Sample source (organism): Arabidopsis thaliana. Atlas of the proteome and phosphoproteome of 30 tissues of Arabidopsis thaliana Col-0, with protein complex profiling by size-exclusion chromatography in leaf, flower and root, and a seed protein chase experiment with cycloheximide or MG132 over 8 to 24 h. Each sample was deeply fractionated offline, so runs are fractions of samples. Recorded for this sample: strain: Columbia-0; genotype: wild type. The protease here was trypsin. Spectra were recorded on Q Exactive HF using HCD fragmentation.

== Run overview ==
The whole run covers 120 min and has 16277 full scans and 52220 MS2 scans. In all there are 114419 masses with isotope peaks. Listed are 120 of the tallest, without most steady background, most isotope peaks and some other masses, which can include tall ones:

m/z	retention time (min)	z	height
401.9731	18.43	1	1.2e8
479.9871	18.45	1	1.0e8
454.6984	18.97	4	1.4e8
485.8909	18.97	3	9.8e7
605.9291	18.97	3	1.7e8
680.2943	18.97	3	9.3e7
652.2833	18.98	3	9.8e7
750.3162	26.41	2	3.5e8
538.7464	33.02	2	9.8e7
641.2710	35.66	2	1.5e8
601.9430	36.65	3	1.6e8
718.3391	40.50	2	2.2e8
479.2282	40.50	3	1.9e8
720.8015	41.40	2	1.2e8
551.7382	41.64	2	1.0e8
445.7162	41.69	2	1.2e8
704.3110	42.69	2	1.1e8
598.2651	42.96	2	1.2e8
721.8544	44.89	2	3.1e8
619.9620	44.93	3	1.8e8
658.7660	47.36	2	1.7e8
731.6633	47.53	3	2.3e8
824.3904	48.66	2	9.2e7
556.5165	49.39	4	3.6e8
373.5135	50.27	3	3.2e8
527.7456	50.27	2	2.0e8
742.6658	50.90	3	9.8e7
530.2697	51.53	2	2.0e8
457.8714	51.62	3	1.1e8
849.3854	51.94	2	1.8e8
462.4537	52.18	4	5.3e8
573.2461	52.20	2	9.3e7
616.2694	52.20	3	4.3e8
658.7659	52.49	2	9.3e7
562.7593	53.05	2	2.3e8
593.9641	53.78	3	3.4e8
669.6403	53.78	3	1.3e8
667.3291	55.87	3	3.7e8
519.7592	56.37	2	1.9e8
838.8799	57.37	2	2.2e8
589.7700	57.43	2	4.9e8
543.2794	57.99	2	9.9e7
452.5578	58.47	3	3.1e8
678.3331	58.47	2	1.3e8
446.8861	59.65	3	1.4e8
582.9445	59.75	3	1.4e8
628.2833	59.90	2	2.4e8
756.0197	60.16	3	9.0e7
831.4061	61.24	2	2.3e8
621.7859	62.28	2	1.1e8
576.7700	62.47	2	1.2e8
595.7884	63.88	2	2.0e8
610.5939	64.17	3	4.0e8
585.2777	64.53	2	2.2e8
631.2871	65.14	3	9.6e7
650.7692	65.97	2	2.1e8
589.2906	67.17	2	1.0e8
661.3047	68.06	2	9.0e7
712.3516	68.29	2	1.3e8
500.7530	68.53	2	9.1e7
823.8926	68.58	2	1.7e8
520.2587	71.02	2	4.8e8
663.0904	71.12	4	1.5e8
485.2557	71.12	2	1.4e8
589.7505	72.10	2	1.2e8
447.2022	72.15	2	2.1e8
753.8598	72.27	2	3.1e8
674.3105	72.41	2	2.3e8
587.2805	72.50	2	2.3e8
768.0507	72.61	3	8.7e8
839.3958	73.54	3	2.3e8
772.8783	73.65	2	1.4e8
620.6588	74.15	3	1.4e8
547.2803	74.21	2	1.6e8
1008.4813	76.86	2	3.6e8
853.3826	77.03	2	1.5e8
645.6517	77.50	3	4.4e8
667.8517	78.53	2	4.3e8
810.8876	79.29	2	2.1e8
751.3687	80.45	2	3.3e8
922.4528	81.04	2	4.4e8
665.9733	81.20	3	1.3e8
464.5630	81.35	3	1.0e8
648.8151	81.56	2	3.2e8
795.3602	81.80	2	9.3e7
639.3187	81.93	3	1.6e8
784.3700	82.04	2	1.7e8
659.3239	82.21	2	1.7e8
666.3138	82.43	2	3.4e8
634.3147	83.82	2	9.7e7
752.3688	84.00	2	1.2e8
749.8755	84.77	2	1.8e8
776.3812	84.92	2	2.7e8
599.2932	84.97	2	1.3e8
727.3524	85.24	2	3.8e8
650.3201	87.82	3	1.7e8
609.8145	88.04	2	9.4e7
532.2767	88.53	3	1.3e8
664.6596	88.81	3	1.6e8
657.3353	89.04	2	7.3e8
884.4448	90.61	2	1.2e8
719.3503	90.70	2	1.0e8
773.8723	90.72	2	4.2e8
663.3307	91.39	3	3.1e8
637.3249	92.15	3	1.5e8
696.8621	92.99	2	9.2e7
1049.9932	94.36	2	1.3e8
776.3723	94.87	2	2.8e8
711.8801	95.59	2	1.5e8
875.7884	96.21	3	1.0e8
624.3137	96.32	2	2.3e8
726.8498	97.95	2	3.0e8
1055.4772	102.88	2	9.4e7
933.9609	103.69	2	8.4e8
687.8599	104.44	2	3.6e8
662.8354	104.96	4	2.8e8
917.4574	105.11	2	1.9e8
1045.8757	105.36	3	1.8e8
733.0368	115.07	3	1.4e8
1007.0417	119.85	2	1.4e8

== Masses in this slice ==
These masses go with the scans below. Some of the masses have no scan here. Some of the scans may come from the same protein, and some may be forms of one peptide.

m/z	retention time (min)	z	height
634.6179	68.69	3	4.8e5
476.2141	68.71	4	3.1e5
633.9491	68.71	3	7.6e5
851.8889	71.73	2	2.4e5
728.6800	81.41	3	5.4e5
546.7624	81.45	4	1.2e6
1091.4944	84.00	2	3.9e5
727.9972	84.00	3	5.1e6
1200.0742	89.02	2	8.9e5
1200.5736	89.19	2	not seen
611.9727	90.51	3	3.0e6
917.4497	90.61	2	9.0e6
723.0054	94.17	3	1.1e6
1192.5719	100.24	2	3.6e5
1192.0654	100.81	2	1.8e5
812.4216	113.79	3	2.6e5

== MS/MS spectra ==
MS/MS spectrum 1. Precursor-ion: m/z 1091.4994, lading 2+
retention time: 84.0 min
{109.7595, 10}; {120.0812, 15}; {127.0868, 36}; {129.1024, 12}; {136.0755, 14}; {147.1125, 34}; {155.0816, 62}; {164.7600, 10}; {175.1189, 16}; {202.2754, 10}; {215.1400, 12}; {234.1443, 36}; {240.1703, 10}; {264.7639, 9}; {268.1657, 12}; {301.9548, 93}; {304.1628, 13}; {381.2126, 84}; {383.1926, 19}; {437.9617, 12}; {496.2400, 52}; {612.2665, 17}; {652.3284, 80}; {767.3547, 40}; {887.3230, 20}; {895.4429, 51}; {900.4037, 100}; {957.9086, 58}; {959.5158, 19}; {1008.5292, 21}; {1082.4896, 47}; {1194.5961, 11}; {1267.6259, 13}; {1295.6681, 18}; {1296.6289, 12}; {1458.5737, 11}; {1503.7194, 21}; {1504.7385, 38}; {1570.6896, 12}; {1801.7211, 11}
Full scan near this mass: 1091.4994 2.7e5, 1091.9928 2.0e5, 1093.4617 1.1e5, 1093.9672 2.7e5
Proposed peptide: GPIN[+0.9840]GGDC[+57.0215]DTWLKDGVDFSK
Chance of being right: 90%
Ion assignments: y1 +K 147.1125, y2 +S 234.1443, y3 +F 381.2126, y4 +D 496.2400, y6 +GV 652.3284, y7 +D 767.3547, y8 +K 895.4429, y9 +L 1008.5292, y10 +W 1194.5961, y11 +T 1295.6681, y16++ 900.4037, y17++ +N[+0.9840] 957.9086, b2 +GP 155.0816, b3 +I 268.1657, b4 +N[+0.9840] 383.1926, b7 +GGD 612.2665, b9 +C[+57.0215]D 887.3230, y1-H2O 129.1024, a2 127.0868, a3 240.1703, parent-H2O++ 1082.4896, immonium F 120.0812

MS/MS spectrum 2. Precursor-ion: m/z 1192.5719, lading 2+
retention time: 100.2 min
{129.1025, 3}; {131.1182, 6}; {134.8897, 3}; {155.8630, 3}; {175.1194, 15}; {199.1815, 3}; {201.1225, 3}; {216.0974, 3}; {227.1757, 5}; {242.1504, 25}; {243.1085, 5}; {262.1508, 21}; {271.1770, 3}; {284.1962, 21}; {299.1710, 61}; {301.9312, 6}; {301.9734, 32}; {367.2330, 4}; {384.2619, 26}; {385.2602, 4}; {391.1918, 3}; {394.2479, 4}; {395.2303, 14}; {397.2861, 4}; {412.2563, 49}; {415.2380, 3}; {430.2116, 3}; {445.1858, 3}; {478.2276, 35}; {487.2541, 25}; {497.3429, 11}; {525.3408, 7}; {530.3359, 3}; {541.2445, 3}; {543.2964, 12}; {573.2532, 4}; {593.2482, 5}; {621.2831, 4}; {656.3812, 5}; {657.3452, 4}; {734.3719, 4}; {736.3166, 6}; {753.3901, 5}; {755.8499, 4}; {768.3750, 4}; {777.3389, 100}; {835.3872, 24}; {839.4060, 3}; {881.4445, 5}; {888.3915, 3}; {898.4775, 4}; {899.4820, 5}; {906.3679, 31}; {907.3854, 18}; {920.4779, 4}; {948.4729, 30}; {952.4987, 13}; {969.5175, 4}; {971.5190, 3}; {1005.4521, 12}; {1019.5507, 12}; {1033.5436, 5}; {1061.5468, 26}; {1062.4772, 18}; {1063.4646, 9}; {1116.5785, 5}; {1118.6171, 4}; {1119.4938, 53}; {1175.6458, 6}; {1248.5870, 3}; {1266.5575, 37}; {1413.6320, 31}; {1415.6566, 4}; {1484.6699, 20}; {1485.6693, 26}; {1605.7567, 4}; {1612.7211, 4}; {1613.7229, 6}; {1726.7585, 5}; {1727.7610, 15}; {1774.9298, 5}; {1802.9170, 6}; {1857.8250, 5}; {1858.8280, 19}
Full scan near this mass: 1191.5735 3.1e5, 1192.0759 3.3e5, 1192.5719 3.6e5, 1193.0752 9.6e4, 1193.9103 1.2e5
Proposed peptide: IQGLIMNQAFFGGVEPSDSESR at M+2
Chance of being right: 99%
Ion assignments: y1 +R 175.1194, y2 +S 262.1508, y3 +E 391.1918, y4 +S 478.2276, y5 +D 593.2482, y7 +PS 777.3389, y8 +E 906.3679, y9 +V 1005.4521, y10 +G 1062.4772, y11 +G 1119.4938, y12 +F 1266.5575, y13 +F 1413.6320, y14 +A 1484.6699, y15 +Q 1612.7211, y16 +N 1726.7585, y17 +M 1857.8250, b2 +IQ 242.1504, b3 +G 299.1710, b4 +L 412.2563, b5 +I 525.3408, b6 +M 656.3812, b8 +NQ 898.4775, b9 +A 969.5175, b10 +F 1116.5785, b4-H2O 394.2479, b4-NH3 395.2303, b7-NH3 753.3901, b8-NH3 881.4445, b9-NH3 952.4987, a3 271.1770, a4 384.2619, a5 497.3429, int(LI-CO) 199.1815, int(LI) 227.1757, int(NQ) 243.1085, int(GLI) 284.1962, int(GLIM) 415.2380, int(MNQA) 445.1858, b8 M+1 899.4820, y14 M+1 1485.6693, y15 M+1 1613.7229, y16 M+1 1727.7610, y17 M+1 1858.8280

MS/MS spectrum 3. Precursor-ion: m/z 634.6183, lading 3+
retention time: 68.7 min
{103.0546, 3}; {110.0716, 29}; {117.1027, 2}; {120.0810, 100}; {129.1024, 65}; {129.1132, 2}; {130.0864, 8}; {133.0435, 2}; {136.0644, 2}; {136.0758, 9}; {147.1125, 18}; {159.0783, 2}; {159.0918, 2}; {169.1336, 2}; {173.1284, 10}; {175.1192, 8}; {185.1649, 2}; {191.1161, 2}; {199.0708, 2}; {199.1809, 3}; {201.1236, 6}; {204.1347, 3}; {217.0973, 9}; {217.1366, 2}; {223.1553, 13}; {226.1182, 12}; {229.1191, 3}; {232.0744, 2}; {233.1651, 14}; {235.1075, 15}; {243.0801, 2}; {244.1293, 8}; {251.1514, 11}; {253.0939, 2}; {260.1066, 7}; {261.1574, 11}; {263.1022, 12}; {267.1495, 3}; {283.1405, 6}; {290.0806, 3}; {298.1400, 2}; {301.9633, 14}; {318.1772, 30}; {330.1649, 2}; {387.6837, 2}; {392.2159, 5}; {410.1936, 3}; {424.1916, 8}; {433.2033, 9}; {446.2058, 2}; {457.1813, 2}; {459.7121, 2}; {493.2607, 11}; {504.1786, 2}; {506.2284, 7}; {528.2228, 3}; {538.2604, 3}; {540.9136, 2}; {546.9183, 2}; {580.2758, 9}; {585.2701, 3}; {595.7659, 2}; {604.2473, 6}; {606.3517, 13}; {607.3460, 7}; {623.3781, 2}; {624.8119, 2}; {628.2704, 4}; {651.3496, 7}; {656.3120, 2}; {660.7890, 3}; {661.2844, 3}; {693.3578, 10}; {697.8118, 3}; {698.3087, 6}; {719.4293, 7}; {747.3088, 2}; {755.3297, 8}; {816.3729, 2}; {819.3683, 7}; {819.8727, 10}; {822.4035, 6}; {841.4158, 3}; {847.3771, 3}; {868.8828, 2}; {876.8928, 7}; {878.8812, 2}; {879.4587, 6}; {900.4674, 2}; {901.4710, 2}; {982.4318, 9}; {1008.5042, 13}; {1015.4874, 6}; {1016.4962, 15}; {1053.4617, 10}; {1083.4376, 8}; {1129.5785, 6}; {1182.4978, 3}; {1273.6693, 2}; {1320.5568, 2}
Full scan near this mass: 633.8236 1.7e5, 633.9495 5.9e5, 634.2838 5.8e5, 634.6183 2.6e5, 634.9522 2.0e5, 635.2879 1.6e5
Proposed peptide: FDKDGFHAC[+57.0215]ELFDGNK at M+2
Chance of being right: 99%
Ion assignments: y1 +K 147.1125, y2 +N 261.1574, y3 +G 318.1772, y4 +D 433.2033, y5 +F 580.2758, y6 +L 693.3578, y7 +E 822.4035, y8 +C[+57.0215] 982.4318, y9 +A 1053.4617, y10++ +H 595.7659, y12++ +GF 697.8118, y13++ +D 755.3297, y14++ +K 819.3683, y15++ +D 876.8928, b2 +FD 263.1022, b4 +KD 506.2284, b7 +GFH 847.3771, b7++ 424.1916, b8++ +A 459.7121, b10++ +C[+57.0215]E 604.2473, b11 +L 1320.5568, b11++ 660.7890, y1-H2O 129.1024, y1-NH3 130.0864, y2-NH3 244.1293, a2 235.1075, parent-NH3+++ 628.2704, int(AC[+57.0215]) 232.0744, int(C[+57.0215]E) 290.0806, int(DGFH) 457.1813, immonium H 110.0716, immonium F 120.0810, immonium C(cam) 133.0435, b11++ M+1 661.2844, y12++ M+1 698.3087, y14++ M+1 819.8727

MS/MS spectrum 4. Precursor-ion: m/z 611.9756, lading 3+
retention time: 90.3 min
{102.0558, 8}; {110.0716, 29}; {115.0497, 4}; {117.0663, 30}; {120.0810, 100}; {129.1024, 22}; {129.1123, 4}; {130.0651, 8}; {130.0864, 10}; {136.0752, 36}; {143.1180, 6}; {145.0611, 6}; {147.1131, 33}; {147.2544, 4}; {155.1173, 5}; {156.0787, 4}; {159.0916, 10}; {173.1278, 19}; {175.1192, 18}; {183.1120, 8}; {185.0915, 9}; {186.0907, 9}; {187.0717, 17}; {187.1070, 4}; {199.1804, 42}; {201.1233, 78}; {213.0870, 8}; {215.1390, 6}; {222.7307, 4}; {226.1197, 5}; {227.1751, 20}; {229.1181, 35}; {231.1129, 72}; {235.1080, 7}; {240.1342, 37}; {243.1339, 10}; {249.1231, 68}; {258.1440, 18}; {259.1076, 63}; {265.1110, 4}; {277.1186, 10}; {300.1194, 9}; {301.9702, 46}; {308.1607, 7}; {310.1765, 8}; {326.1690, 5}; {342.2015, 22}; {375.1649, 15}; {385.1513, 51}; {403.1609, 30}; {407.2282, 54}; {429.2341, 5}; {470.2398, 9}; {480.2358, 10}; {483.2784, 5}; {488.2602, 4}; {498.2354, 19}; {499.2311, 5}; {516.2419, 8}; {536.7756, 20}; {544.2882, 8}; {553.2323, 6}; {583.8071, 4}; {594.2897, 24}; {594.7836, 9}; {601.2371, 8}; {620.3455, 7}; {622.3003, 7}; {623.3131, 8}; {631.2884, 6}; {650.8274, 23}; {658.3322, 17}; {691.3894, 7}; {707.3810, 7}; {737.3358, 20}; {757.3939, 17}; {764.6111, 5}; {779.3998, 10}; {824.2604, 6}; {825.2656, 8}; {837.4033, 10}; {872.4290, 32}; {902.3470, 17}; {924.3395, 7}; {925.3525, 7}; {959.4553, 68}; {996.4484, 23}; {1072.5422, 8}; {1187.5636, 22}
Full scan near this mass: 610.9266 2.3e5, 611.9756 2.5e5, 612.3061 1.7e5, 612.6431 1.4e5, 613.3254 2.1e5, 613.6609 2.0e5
Proposed peptide: EFGSLLDLSDVNHPYK
Chance of being right: 90%
Ion assignments: y1 +K 147.1131, y2 +Y 310.1765, y3 +P 407.2282, y4 +H 544.2882, y5 +N 658.3322, y6 +V 757.3939, y7 +D 872.4290, y8 +S 959.4553, y8++ 480.2358, y9 +L 1072.5422, y9++ 536.7756, y10 +D 1187.5636, y10++ 594.2897, y11++ +L 650.8274, y12++ +L 707.3810, y14++ +GS 779.3998, b2 +EF 277.1186, y1-H2O 129.1024, y1-NH3 130.0864, b2-H2O 259.1076, b4-H2O 403.1609, b5-H2O 516.2419, a1 102.0558, a2 249.1231, int(GS-CO) 117.0663, int(GS) 145.0611, int(SL-CO) 173.1278, int(SL-H2O) 183.1120, int(LL-CO) 199.1804, int(SL) 201.1233, int(LL) 227.1751, int(LD) 229.1181, int(GSL-H2O) 240.1342, int(GSL) 258.1440, int(LLD) 342.2015, int(SLLD) 429.2341, immonium H 110.0716, immonium F 120.0810, immonium Y 136.0752

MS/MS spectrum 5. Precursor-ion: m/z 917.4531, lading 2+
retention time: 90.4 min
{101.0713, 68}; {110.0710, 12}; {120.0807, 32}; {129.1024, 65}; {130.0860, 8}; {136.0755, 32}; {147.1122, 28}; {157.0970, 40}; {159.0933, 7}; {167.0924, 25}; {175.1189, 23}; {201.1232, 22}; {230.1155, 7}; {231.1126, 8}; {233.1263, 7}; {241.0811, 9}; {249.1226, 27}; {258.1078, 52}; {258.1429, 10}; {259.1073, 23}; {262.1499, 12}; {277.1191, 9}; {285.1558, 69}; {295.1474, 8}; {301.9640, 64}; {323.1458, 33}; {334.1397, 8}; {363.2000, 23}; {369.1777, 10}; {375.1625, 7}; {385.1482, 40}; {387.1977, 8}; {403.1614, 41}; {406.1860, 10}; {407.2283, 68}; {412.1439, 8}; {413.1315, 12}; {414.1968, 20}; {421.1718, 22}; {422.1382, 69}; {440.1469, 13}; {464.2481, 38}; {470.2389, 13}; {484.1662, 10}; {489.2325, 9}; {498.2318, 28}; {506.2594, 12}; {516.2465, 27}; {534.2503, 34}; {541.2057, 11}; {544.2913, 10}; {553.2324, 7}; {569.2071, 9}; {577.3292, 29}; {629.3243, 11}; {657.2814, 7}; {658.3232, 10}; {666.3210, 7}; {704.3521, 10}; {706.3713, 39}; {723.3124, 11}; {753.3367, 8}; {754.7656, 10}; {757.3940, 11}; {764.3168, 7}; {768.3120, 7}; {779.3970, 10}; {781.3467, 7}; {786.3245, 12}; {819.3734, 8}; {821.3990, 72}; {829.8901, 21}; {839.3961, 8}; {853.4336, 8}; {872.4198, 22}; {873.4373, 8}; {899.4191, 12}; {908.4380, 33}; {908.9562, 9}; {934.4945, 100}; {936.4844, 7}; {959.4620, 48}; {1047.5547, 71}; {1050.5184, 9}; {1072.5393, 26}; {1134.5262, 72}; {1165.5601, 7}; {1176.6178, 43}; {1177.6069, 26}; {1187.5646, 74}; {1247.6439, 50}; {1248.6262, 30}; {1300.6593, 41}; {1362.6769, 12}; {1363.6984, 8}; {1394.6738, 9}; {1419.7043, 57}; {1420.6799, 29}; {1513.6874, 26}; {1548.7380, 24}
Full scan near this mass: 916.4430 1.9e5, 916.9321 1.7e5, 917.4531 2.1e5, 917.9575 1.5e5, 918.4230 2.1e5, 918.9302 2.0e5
Same neutral mass as scan 4, at another charge and at about the same time. Recurring here: scan 4's y4, y5, y6, y7, y8, y9, y10 and y14++.
Proposed peptide: EFGSLLDLSDVNHPYK
Chance of being right: 99%
Ion assignments: y1 +K 147.1122, y3 +PY 407.2283, y4 +H 544.2913, y5 +N 658.3232, y6 +V 757.3940, y7 +D 872.4198, y8 +S 959.4620, y9 +L 1072.5393, y10 +D 1187.5646, y11 +L 1300.6593, y14++ +GSL 779.3970, b2 +EF 277.1191, b3 +G 334.1397, b4 +S 421.1718, b5 +L 534.2503, y1-H2O 129.1024, y1-NH3 130.0860, b2-H2O 259.1073, b4-H2O 403.1614, b5-H2O 516.2465, b6-H2O 629.3243, a2 249.1226, a5 506.2594, parent-H2O++ 908.4380, parent-NH3++ 908.9562, int(GSL) 258.1429, immonium H 110.0710, immonium F 120.0807, immonium Y 136.0755
Another precursor seems to contribute: GVQEGDAEILDELTTSR (2+, m/z 916.95): b2 157.0970, y1 175.1189, y2 262.1499, b3 285.1558, y3 363.2000, b4 414.1968, y4 464.2481, y5 577.3292, b7 657.2814, y6 706.3713, b8 786.3245, y7 821.3990, y11 1247.6439, y12 1362.6769, y14 1548.7380

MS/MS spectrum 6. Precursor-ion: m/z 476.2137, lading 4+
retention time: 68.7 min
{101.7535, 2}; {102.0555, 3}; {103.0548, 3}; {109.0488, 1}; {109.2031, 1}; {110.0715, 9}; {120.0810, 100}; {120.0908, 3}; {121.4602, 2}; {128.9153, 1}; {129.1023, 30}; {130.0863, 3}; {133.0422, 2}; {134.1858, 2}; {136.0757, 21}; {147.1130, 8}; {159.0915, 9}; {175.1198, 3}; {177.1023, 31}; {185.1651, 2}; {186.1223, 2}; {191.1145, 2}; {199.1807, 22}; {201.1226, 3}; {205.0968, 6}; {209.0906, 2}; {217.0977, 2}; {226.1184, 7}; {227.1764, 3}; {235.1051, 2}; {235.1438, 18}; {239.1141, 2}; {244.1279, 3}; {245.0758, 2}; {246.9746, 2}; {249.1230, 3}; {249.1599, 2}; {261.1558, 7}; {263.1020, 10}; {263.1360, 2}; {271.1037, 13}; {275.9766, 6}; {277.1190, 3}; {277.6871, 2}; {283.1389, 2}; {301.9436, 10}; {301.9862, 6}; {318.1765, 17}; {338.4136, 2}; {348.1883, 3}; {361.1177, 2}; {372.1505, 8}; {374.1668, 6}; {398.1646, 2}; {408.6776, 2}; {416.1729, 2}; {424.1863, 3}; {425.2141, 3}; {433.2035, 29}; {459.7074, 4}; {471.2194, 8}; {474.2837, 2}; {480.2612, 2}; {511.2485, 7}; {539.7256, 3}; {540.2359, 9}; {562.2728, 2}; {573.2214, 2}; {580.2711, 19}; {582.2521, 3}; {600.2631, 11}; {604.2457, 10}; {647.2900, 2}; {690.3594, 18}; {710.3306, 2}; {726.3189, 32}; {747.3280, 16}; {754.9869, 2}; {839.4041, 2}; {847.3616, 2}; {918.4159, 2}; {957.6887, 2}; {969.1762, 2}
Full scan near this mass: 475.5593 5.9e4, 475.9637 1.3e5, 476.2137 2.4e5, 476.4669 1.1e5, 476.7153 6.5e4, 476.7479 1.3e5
Proposed peptide: FDKDGFHAC[+57.0215]ELFDGNK at M+2
Chance of being right: 99%
Ion assignments: y1 +K 147.1130, y2 +N 261.1558, y3 +G 318.1765, y4 +D 433.2035, y5 +F 580.2711, b2 +FD 263.1020, b7 847.3616, b7++ 424.1863, b8 +A 918.4159, b8++ 459.7074, b9++ +C[+57.0215] 539.7256, b10++ +E 604.2457, y1-H2O 129.1023, y1-NH3 130.0863, y2-NH3 244.1279, y4-NH3 416.1729, b3-NH3 374.1668, a2 235.1051, int(GF-CO) 177.1023, int(GF) 205.0968, int(AC[+57.0215]E) 361.1177, immonium E 102.0555, immonium H 110.0715, immonium F 120.0810, immonium C(cam) 133.0422

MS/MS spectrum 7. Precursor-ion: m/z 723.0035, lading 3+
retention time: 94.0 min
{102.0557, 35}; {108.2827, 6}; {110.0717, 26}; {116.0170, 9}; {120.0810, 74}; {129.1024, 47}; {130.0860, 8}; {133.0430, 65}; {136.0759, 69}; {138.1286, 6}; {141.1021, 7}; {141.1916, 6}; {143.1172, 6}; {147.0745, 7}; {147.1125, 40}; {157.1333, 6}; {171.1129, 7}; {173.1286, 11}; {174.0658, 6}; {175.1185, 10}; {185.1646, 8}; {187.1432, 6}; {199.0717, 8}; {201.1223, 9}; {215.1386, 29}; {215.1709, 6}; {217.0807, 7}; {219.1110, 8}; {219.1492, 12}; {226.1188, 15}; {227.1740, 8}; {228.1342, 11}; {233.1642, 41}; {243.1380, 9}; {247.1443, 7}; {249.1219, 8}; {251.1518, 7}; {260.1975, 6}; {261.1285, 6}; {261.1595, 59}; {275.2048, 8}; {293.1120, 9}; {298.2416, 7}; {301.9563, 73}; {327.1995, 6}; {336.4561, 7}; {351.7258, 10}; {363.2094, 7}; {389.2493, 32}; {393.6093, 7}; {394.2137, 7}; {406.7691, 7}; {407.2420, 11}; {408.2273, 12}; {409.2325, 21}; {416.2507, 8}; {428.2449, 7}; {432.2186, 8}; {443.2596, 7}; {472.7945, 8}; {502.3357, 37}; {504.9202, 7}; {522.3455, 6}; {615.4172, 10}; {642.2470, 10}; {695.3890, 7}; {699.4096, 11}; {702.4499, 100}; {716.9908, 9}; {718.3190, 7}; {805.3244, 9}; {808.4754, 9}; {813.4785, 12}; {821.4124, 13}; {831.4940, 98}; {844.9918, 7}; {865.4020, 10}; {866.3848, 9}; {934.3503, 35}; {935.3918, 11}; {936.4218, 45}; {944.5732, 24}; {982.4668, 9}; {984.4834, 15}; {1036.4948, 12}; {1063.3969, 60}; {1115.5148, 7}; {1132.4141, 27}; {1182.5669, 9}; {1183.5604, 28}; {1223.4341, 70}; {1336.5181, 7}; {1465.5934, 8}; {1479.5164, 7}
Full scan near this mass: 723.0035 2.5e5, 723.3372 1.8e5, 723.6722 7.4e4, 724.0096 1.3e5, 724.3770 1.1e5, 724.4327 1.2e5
Proposed peptide: [-17.0265]-QYTEHYEEC[+57.0215]IESILNKK
Chance of being right: 99%
Ion assignments: y1 +K 147.1125, y2 +K 275.2048, y3 +N 389.2493, y4 +L 502.3357, y5 +I 615.4172, y6 +S 702.4499, y6++ 351.7258, y7 +E 831.4940, y7++ 416.2507, y8 +I 944.5732, y8++ 472.7945, b5 642.2470, b6 +Y 805.3244, b7 +E 934.3503, b8 +E 1063.3969, b9 +C[+57.0215] 1223.4341, b10 +I 1336.5181, y1-H2O 129.1024, y1-NH3 130.0860, y7-H2O 813.4785, y7-H2O++ 407.2420, parent-H2O+++ 716.9908, int(SI-CO) 173.1286, int(ES-H2O) 199.0717, int(SI) 201.1223, int(ES) 217.0807, int(IL) 227.1740, int(LN) 228.1342, int(YE) 293.1120, immonium E 102.0557, immonium H 110.0717, immonium C(cam) 133.0430, immonium Y 136.0759

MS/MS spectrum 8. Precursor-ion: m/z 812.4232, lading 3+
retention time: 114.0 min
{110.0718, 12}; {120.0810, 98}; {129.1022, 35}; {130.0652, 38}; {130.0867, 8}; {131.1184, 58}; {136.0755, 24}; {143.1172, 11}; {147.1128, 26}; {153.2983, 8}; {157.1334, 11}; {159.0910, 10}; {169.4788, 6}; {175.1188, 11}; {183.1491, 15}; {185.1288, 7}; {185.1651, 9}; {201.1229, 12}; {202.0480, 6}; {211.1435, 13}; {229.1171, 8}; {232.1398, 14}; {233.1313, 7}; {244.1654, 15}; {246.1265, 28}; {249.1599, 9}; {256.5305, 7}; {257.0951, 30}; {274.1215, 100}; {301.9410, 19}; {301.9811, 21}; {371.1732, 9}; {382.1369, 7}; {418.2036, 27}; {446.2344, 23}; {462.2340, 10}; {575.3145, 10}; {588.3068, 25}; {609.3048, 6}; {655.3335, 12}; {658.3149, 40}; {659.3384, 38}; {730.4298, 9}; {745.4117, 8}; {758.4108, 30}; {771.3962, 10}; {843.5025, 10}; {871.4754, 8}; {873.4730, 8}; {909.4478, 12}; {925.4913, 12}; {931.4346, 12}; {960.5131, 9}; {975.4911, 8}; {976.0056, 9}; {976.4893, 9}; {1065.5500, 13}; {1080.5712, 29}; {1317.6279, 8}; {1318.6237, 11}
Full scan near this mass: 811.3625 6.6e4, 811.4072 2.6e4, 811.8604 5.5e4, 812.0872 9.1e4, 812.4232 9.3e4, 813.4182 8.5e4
Proposed peptide: IC[+57.0215]PLPATHLLWSLC[+57.0215]LPDGVDR at M+2
Chance of being right: 90%
Ion assignments: y1 +R 175.1188, y4 +GVD 446.2344, y6 +PD 658.3149, y7 +L 771.3962, y8 +C[+57.0215] 931.4346, y11 +WSL 1317.6279, y17++ 975.4911, y19++ +PL 1080.5712, b2 +IC[+57.0215] 274.1215, b3 +P 371.1732, a2 246.1265, immonium H 110.0718, immonium W 159.0910, y11 M+1 1318.6237

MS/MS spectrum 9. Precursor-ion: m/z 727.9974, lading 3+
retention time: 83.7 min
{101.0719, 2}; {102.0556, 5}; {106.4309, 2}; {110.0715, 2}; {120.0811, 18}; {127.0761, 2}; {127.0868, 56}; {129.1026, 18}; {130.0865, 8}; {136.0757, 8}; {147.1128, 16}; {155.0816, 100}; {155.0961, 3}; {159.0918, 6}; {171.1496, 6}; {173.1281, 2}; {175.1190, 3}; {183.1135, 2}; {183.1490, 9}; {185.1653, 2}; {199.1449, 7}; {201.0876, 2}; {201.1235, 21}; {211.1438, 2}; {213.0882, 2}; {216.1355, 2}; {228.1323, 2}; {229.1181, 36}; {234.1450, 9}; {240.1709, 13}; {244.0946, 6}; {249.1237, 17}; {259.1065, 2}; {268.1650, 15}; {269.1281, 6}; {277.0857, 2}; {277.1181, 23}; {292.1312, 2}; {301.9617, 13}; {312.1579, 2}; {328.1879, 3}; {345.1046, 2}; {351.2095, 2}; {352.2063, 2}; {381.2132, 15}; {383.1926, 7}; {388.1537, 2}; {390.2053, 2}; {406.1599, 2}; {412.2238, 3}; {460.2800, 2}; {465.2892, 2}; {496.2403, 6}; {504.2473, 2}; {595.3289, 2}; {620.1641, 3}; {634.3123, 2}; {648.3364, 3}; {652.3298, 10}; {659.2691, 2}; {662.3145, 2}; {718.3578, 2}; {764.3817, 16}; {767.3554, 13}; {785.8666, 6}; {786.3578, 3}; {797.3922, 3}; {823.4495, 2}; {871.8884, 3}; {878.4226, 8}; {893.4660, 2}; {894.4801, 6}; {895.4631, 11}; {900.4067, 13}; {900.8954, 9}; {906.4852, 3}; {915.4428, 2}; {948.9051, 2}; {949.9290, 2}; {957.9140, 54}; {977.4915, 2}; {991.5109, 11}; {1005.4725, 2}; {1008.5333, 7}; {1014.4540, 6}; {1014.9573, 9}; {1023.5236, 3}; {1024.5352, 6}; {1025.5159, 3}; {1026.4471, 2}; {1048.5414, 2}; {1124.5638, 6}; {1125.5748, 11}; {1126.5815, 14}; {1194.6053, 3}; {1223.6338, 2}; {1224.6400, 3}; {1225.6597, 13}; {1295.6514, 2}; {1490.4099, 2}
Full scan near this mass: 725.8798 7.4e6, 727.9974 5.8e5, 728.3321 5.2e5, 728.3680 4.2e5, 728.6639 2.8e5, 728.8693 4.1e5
Same neutral mass as scan 1, at another charge and at about the same time. The peaks in common include scan 1's y4, y6, y7, y9, y10, y11, y16++ and y17++.
Proposed peptide: GPIN[+0.9840]GGDC[+57.0215]DTWLKDGVDFSK
Chance of being right: 99%
Ion assignments: y1 +K 147.1128, y2 +S 234.1450, y3 +F 381.2132, y4 +D 496.2403, y6 +GV 652.3298, y7 +D 767.3554, y9 +LK 1008.5333, y10 +W 1194.6053, y11 +T 1295.6514, y11++ 648.3364, y13++ +C[+57.0215]D 785.8666, y15++ +GD 871.8884, y16++ +G 900.4067, y17++ +N[+0.9840] 957.9140, y18++ +I 1014.4540, b2 +GP 155.0816, b3 +I 268.1650, b4 +N[+0.9840] 383.1926, y1-H2O 129.1026, y1-NH3 130.0865, y2-H2O 216.1355, y6-H2O 634.3123, y8-NH3 878.4226, y9-NH3 991.5109, y17-H2O++ 948.9051, a2 127.0868, a3 240.1709, int(PI-CO) 183.1490, int(IN[+0.9840]-CO) 201.1235, int(PI) 211.1438, int(IN[+0.9840]) 229.1181, int(N[+0.9840]GGD) 345.1046, immonium F 120.0811, immonium W 159.0918, y18++ M+1 1014.9573

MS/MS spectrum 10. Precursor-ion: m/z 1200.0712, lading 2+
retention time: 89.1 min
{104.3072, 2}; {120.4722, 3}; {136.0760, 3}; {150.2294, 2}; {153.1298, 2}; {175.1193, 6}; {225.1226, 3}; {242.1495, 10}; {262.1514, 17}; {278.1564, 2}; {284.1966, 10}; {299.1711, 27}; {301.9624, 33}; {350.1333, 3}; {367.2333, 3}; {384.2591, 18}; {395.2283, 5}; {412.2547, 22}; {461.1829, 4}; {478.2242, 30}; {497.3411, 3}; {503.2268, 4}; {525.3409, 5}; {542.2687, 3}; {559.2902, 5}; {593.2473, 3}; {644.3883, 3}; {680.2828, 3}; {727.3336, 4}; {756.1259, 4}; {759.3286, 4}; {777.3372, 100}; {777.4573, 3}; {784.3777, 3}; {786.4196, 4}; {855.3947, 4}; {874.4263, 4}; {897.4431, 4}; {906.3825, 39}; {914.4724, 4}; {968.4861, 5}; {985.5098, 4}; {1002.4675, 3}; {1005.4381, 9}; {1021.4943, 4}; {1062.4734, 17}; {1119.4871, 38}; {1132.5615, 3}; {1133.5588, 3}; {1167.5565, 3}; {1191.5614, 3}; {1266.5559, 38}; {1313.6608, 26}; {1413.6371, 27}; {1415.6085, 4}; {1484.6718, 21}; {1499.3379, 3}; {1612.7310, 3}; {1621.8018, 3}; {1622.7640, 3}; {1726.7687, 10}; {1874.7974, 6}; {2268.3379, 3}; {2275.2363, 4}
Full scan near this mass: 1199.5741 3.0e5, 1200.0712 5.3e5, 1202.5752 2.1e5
Proposed peptide: IQGLIM[+15.9949]NQAFFGGVEPSDSESR at M+1
Chance of being right: 99%
Ion assignments: y1 +R 175.1193, y2 +S 262.1514, y4 +SE 478.2242, y5 +D 593.2473, y6 +S 680.2828, y7 +P 777.3372, y8 +E 906.3825, y9 +V 1005.4381, y10 +G 1062.4734, y11 +G 1119.4871, y12 +F 1266.5559, y13 +F 1413.6371, y14 +A 1484.6718, y15 +Q 1612.7310, y16 +N 1726.7687, b2 +IQ 242.1495, b3 +G 299.1711, b4 +L 412.2547, b5 +I 525.3409, b7 +M[+15.9949]N 786.4196, b8 +Q 914.4724, b9 +A 985.5098, b10 +F 1132.5615, b15 1621.8018, y7-H2O 759.3286, b2-NH3 225.1226, b4-NH3 395.2283, b8-NH3 897.4431, b9-NH3 968.4861, a4 384.2591, a5 497.3411, int(GLI) 284.1966, int(M[+15.9949]NQA) 461.1829, int(IM[+15.9949]NQ) 503.2268, b10 M+1 1133.5588

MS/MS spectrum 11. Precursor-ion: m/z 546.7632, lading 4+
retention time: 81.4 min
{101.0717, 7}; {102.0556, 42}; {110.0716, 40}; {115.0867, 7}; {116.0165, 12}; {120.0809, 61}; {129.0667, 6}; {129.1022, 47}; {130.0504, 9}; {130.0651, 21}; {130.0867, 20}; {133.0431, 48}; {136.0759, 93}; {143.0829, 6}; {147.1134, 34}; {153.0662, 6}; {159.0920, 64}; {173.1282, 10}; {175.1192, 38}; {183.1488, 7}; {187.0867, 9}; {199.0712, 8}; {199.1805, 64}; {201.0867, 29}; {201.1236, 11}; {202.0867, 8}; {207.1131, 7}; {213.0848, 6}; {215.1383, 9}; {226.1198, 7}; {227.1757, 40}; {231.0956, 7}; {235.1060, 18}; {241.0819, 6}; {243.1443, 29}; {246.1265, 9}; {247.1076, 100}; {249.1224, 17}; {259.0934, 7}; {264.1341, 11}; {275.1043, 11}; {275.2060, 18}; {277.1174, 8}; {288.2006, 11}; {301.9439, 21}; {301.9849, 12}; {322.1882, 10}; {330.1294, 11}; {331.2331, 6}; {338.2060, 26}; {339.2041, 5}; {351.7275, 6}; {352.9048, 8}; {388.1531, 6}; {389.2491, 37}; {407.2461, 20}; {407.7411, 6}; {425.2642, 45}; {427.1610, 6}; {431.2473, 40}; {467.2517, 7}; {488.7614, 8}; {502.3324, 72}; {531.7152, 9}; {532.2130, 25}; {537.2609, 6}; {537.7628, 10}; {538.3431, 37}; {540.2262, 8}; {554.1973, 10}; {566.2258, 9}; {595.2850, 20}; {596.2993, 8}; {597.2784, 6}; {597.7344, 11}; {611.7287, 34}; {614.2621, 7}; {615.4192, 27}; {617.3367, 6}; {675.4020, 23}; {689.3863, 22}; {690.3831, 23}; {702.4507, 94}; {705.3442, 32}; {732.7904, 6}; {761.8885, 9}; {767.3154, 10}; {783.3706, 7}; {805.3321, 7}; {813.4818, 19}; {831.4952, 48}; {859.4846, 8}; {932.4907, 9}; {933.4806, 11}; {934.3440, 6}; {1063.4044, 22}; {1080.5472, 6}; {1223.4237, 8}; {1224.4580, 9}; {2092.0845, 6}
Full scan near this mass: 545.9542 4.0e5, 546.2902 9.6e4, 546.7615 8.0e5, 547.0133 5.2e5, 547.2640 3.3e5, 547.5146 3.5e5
Relative to scan 7, this peptide measures about 17.04 Da heavier. Recurring here: scan 7's y1, y2, y3, y4, y5, y6, y6++ and y7.
Proposed peptide: QYTEHYEEC[+57.0215]IESILNKK
Chance of being right: 99%
Ion assignments: y1 +K 147.1134, y2 +K 275.2060, y3 +N 389.2491, y4 +L 502.3324, y5 +I 615.4192, y6 +S 702.4507, y6++ 351.7275, y7 +E 831.4952, y10++ +EC[+57.0215]I 617.3367, y1-H2O 129.1022, y1-NH3 130.0867, y7-H2O 813.4818, y7-H2O++ 407.2461, y7-NH3++ 407.7411, b2-NH3 275.1043, b7-NH3 934.3440, b8-NH3 1063.4044, b8-H2O++ 531.7152, b8-NH3++ 532.2130, b9-NH3 1223.4237, b9-H2O++ 611.7287, b11-H2O++ 732.7904, a1 101.0717, a2 264.1341, immonium E 102.0556, immonium H 110.0716, immonium C(cam) 133.0431, immonium Y 136.0759

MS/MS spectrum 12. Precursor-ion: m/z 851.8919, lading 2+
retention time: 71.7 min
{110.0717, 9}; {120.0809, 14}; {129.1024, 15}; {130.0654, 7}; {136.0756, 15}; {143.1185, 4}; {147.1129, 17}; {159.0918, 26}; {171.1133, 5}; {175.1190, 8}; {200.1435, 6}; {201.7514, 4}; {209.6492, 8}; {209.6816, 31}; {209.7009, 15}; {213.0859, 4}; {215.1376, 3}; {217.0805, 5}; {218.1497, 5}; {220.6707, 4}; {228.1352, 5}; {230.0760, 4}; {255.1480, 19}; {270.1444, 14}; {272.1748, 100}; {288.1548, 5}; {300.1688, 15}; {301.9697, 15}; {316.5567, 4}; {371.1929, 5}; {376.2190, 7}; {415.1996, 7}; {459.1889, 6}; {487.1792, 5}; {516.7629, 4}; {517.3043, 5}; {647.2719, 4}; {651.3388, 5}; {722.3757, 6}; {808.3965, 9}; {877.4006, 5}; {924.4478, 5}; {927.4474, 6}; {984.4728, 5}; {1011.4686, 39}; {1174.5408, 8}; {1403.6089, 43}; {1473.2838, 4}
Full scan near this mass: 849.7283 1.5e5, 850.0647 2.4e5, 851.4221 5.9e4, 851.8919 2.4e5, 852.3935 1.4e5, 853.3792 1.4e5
Proposed peptide: WIDNYSSDAFQASAK
Chance of being right: 99%
Ion assignments: y1 +K 147.1129, y2 +A 218.1497, y4 +AS 376.2190, y6 +FQ 651.3388, y7 +A 722.3757, y9 +SD 924.4478, y10 +S 1011.4686, y11 +Y 1174.5408, y13 +DN 1403.6089, b2 +WI 300.1688, b3 +D 415.1996, y1-H2O 129.1024, y3-NH3 288.1548, a2 272.1748, int(DN) 230.0760, immonium F 120.0809, immonium Y 136.0756, immonium W 159.0918

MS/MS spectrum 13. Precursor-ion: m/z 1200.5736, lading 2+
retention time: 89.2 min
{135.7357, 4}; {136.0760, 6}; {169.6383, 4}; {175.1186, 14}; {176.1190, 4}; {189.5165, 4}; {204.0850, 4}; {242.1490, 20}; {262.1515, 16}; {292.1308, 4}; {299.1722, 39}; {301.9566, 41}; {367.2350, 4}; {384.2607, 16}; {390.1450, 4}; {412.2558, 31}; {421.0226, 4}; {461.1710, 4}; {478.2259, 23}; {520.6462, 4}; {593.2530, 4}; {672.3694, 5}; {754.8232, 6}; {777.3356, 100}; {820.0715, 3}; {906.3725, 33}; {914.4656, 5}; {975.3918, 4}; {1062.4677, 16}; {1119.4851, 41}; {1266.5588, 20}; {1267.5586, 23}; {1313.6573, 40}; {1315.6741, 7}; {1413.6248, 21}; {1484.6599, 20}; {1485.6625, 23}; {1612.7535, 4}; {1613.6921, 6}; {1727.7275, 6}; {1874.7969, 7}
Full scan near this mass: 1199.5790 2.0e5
Proposed peptide: IQGLIM[+15.9949]NQAFFGGVEPSDSESR at M+2
Chance of being right: 50%
Competing matches: IQGLIM[+15.9949]NQ[+0.9840]AFFGGVEPSDSESR at M+1 (prob. 35%); IQGLIM[+15.9949]N[+0.9840]QAFFGGVEPSDSESR at M+1 (prob. 10%)
Ion assignments (best match): y1 +R 175.1186, y2 +S 262.1515, y4 +SE 478.2259, y5 +D 593.2530, y7 +PS 777.3356, y8 +E 906.3725, y10 +GV 1062.4677, y11 +G 1119.4851, y12 +F 1266.5588, y13 +F 1413.6248, y14 +A 1484.6599, b2 +IQ 242.1490, b3 +G 299.1722, b4 +L 412.2558, b6 +IM[+15.9949] 672.3694, b8 +NQ 914.4656, a4 384.2607, int(M[+15.9949]NQ) 390.1450, y12 M+1 1267.5586, y14 M+1 1485.6625

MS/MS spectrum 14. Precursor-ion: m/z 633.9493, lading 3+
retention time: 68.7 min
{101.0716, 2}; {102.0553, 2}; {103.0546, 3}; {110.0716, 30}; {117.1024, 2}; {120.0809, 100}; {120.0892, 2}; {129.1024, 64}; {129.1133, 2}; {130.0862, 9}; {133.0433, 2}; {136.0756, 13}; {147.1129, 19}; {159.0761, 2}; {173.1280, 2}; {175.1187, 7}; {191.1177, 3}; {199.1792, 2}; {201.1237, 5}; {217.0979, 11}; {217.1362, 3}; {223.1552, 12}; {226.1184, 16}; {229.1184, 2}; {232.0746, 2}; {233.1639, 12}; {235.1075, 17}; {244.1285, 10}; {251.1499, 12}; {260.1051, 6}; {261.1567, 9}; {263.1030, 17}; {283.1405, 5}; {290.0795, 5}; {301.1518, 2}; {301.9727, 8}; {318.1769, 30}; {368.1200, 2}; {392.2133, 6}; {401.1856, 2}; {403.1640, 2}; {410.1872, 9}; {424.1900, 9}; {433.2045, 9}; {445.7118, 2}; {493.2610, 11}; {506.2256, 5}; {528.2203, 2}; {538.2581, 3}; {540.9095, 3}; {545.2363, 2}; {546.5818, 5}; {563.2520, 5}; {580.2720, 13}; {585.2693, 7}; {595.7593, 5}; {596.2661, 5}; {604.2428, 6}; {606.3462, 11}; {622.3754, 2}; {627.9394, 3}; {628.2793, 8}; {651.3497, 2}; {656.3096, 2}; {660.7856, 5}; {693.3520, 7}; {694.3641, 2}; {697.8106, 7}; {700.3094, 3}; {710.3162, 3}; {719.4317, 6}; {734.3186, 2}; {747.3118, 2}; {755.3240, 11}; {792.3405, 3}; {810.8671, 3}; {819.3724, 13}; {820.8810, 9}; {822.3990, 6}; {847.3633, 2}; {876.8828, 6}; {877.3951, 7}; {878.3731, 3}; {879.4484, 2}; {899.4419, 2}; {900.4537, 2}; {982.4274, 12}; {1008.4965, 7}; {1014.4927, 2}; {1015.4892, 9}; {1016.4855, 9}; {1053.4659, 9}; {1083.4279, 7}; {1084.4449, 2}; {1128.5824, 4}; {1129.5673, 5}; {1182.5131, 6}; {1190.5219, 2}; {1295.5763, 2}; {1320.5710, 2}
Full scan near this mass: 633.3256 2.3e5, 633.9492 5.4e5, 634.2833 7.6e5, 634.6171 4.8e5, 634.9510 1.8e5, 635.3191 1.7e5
Proposed peptide: FDKDGFHAC[+57.0215]ELFDGNK
Chance of being right: 99%
Ion assignments: y1 +K 147.1129, y2 +N 261.1567, y3 +G 318.1769, y4 +D 433.2045, y5 +F 580.2720, y6 +L 693.3520, y7 +E 822.3990, y8 +C[+57.0215] 982.4274, y9 +A 1053.4659, y10 +H 1190.5219, y10++ 595.7593, y12++ +GF 697.8106, y13++ +D 755.3240, y14++ +K 819.3724, y14+++ 546.5818, y15++ +D 876.8828, b2 +FD 263.1030, b4 +KD 506.2256, b5 +G 563.2520, b6 +F 710.3162, b7 +H 847.3633, b7++ 424.1900, b10++ +AC[+57.0215]E 604.2428, b11 +L 1320.5710, b11++ 660.7856, b12++ +F 734.3186, y1-H2O 129.1024, y1-NH3 130.0862, y2-NH3 244.1285, y3-NH3 301.1518, y14-NH3++ 810.8671, b5-H2O 545.2363, a2 235.1075, parent-H2O+++ 627.9394, parent-NH3+++ 628.2793, int(AC[+57.0215]) 232.0746, int(C[+57.0215]E) 290.0795, int(C[+57.0215]EL) 403.1640, immonium E 102.0553, immonium H 110.0716, immonium F 120.0809, immonium C(cam) 133.0433, y10++ M+1 596.2661
Another precursor seems to contribute: FLDDHPGGDEVILTSTGK (3+, m/z 634.31): y4 392.2133, y5 493.2610, y6 606.3462, y7 719.4317, b11 1182.5131

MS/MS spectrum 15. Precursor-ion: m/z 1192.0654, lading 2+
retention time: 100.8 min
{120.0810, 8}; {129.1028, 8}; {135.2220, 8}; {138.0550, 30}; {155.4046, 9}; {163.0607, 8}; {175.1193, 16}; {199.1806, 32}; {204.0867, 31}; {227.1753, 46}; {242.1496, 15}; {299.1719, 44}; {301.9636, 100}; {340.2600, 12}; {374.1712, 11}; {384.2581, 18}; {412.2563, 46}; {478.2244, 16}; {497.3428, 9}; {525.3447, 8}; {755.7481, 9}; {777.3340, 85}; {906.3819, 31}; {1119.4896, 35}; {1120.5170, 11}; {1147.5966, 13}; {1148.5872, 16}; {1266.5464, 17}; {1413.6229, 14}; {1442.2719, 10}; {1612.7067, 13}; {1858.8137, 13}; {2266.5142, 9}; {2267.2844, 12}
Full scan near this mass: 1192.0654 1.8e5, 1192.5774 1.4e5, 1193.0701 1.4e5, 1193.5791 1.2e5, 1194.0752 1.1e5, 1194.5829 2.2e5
Proposed peptide: IQGLIMN[+0.9840]QAFFGGVEPSDSESR
Chance of being right: 85%
Ion assignments: y1 +R 175.1193, y4 +SES 478.2244, y7 +PSD 777.3340, y8 +E 906.3819, y11 +GGV 1119.4896, y12 +F 1266.5464, y13 +F 1413.6229, y15 +QA 1612.7067, y17 +MN[+0.9840] 1858.8137, b2 +IQ 242.1496, b3 +G 299.1719, b4 +L 412.2563, b5 +I 525.3447, y3-NH3 374.1712, a4 384.2581, a5 497.3428, int(LI-CO) 199.1806, int(LI) 227.1753, immonium F 120.0810

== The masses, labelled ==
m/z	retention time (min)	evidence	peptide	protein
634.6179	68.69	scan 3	FDKDGFHAC[+57.0215]ELFDGNK at M+2	CXE8
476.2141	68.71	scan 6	FDKDGFHAC[+57.0215]ELFDGNK at M+2	CXE8
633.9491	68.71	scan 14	FDKDGFHAC[+57.0215]ELFDGNK	CXE8
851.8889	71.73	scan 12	WIDNYSSDAFQASAK	TH2
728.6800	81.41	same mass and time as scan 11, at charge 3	QYTEHYEEC[+57.0215]IESILNKK	TH2
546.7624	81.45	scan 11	QYTEHYEEC[+57.0215]IESILNKK	TH2
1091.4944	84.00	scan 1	GPIN[+0.9840]GGDC[+57.0215]DTWLKDGVDFSK	CXE8
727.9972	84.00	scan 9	GPIN[+0.9840]GGDC[+57.0215]DTWLKDGVDFSK	CXE8
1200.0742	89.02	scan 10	IQGLIM[+15.9949]NQAFFGGVEPSDSESR at M+1	CXE8
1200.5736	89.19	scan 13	IQGLIM[+15.9949]NQAFFGGVEPSDSESR at M+2 (uncertain)	CXE8
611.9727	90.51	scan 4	EFGSLLDLSDVNHPYK	TH2
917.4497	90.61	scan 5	EFGSLLDLSDVNHPYK	TH2
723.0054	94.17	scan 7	[-17.0265]-QYTEHYEEC[+57.0215]IESILNKK	TH2
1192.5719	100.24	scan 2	IQGLIMNQAFFGGVEPSDSESR at M+2	CXE8
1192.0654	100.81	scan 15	IQGLIMN[+0.9840]QAFFGGVEPSDSESR	CXE8
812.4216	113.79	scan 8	IC[+57.0215]PLPATHLLWSLC[+57.0215]LPDGVDR at M+2	CXE8

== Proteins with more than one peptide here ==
- Scans 1, 2, 3, 6, 8, 9, 10, 13, 14 and 15: 4 peptides of Probable carboxylesterase 8 (CXE8, O64640). These scans cover residues 135-154, 184-205, 211-231 and 288-303 of its 329 residues.
- Scans 4, 5, 7, 11 and 12: 3 peptides of Bifunctional TH2 protein, mitochondrial (TH2, F4KFT7). These scans cover residues 223-238, 240-254 and 369-385 of its 617 residues.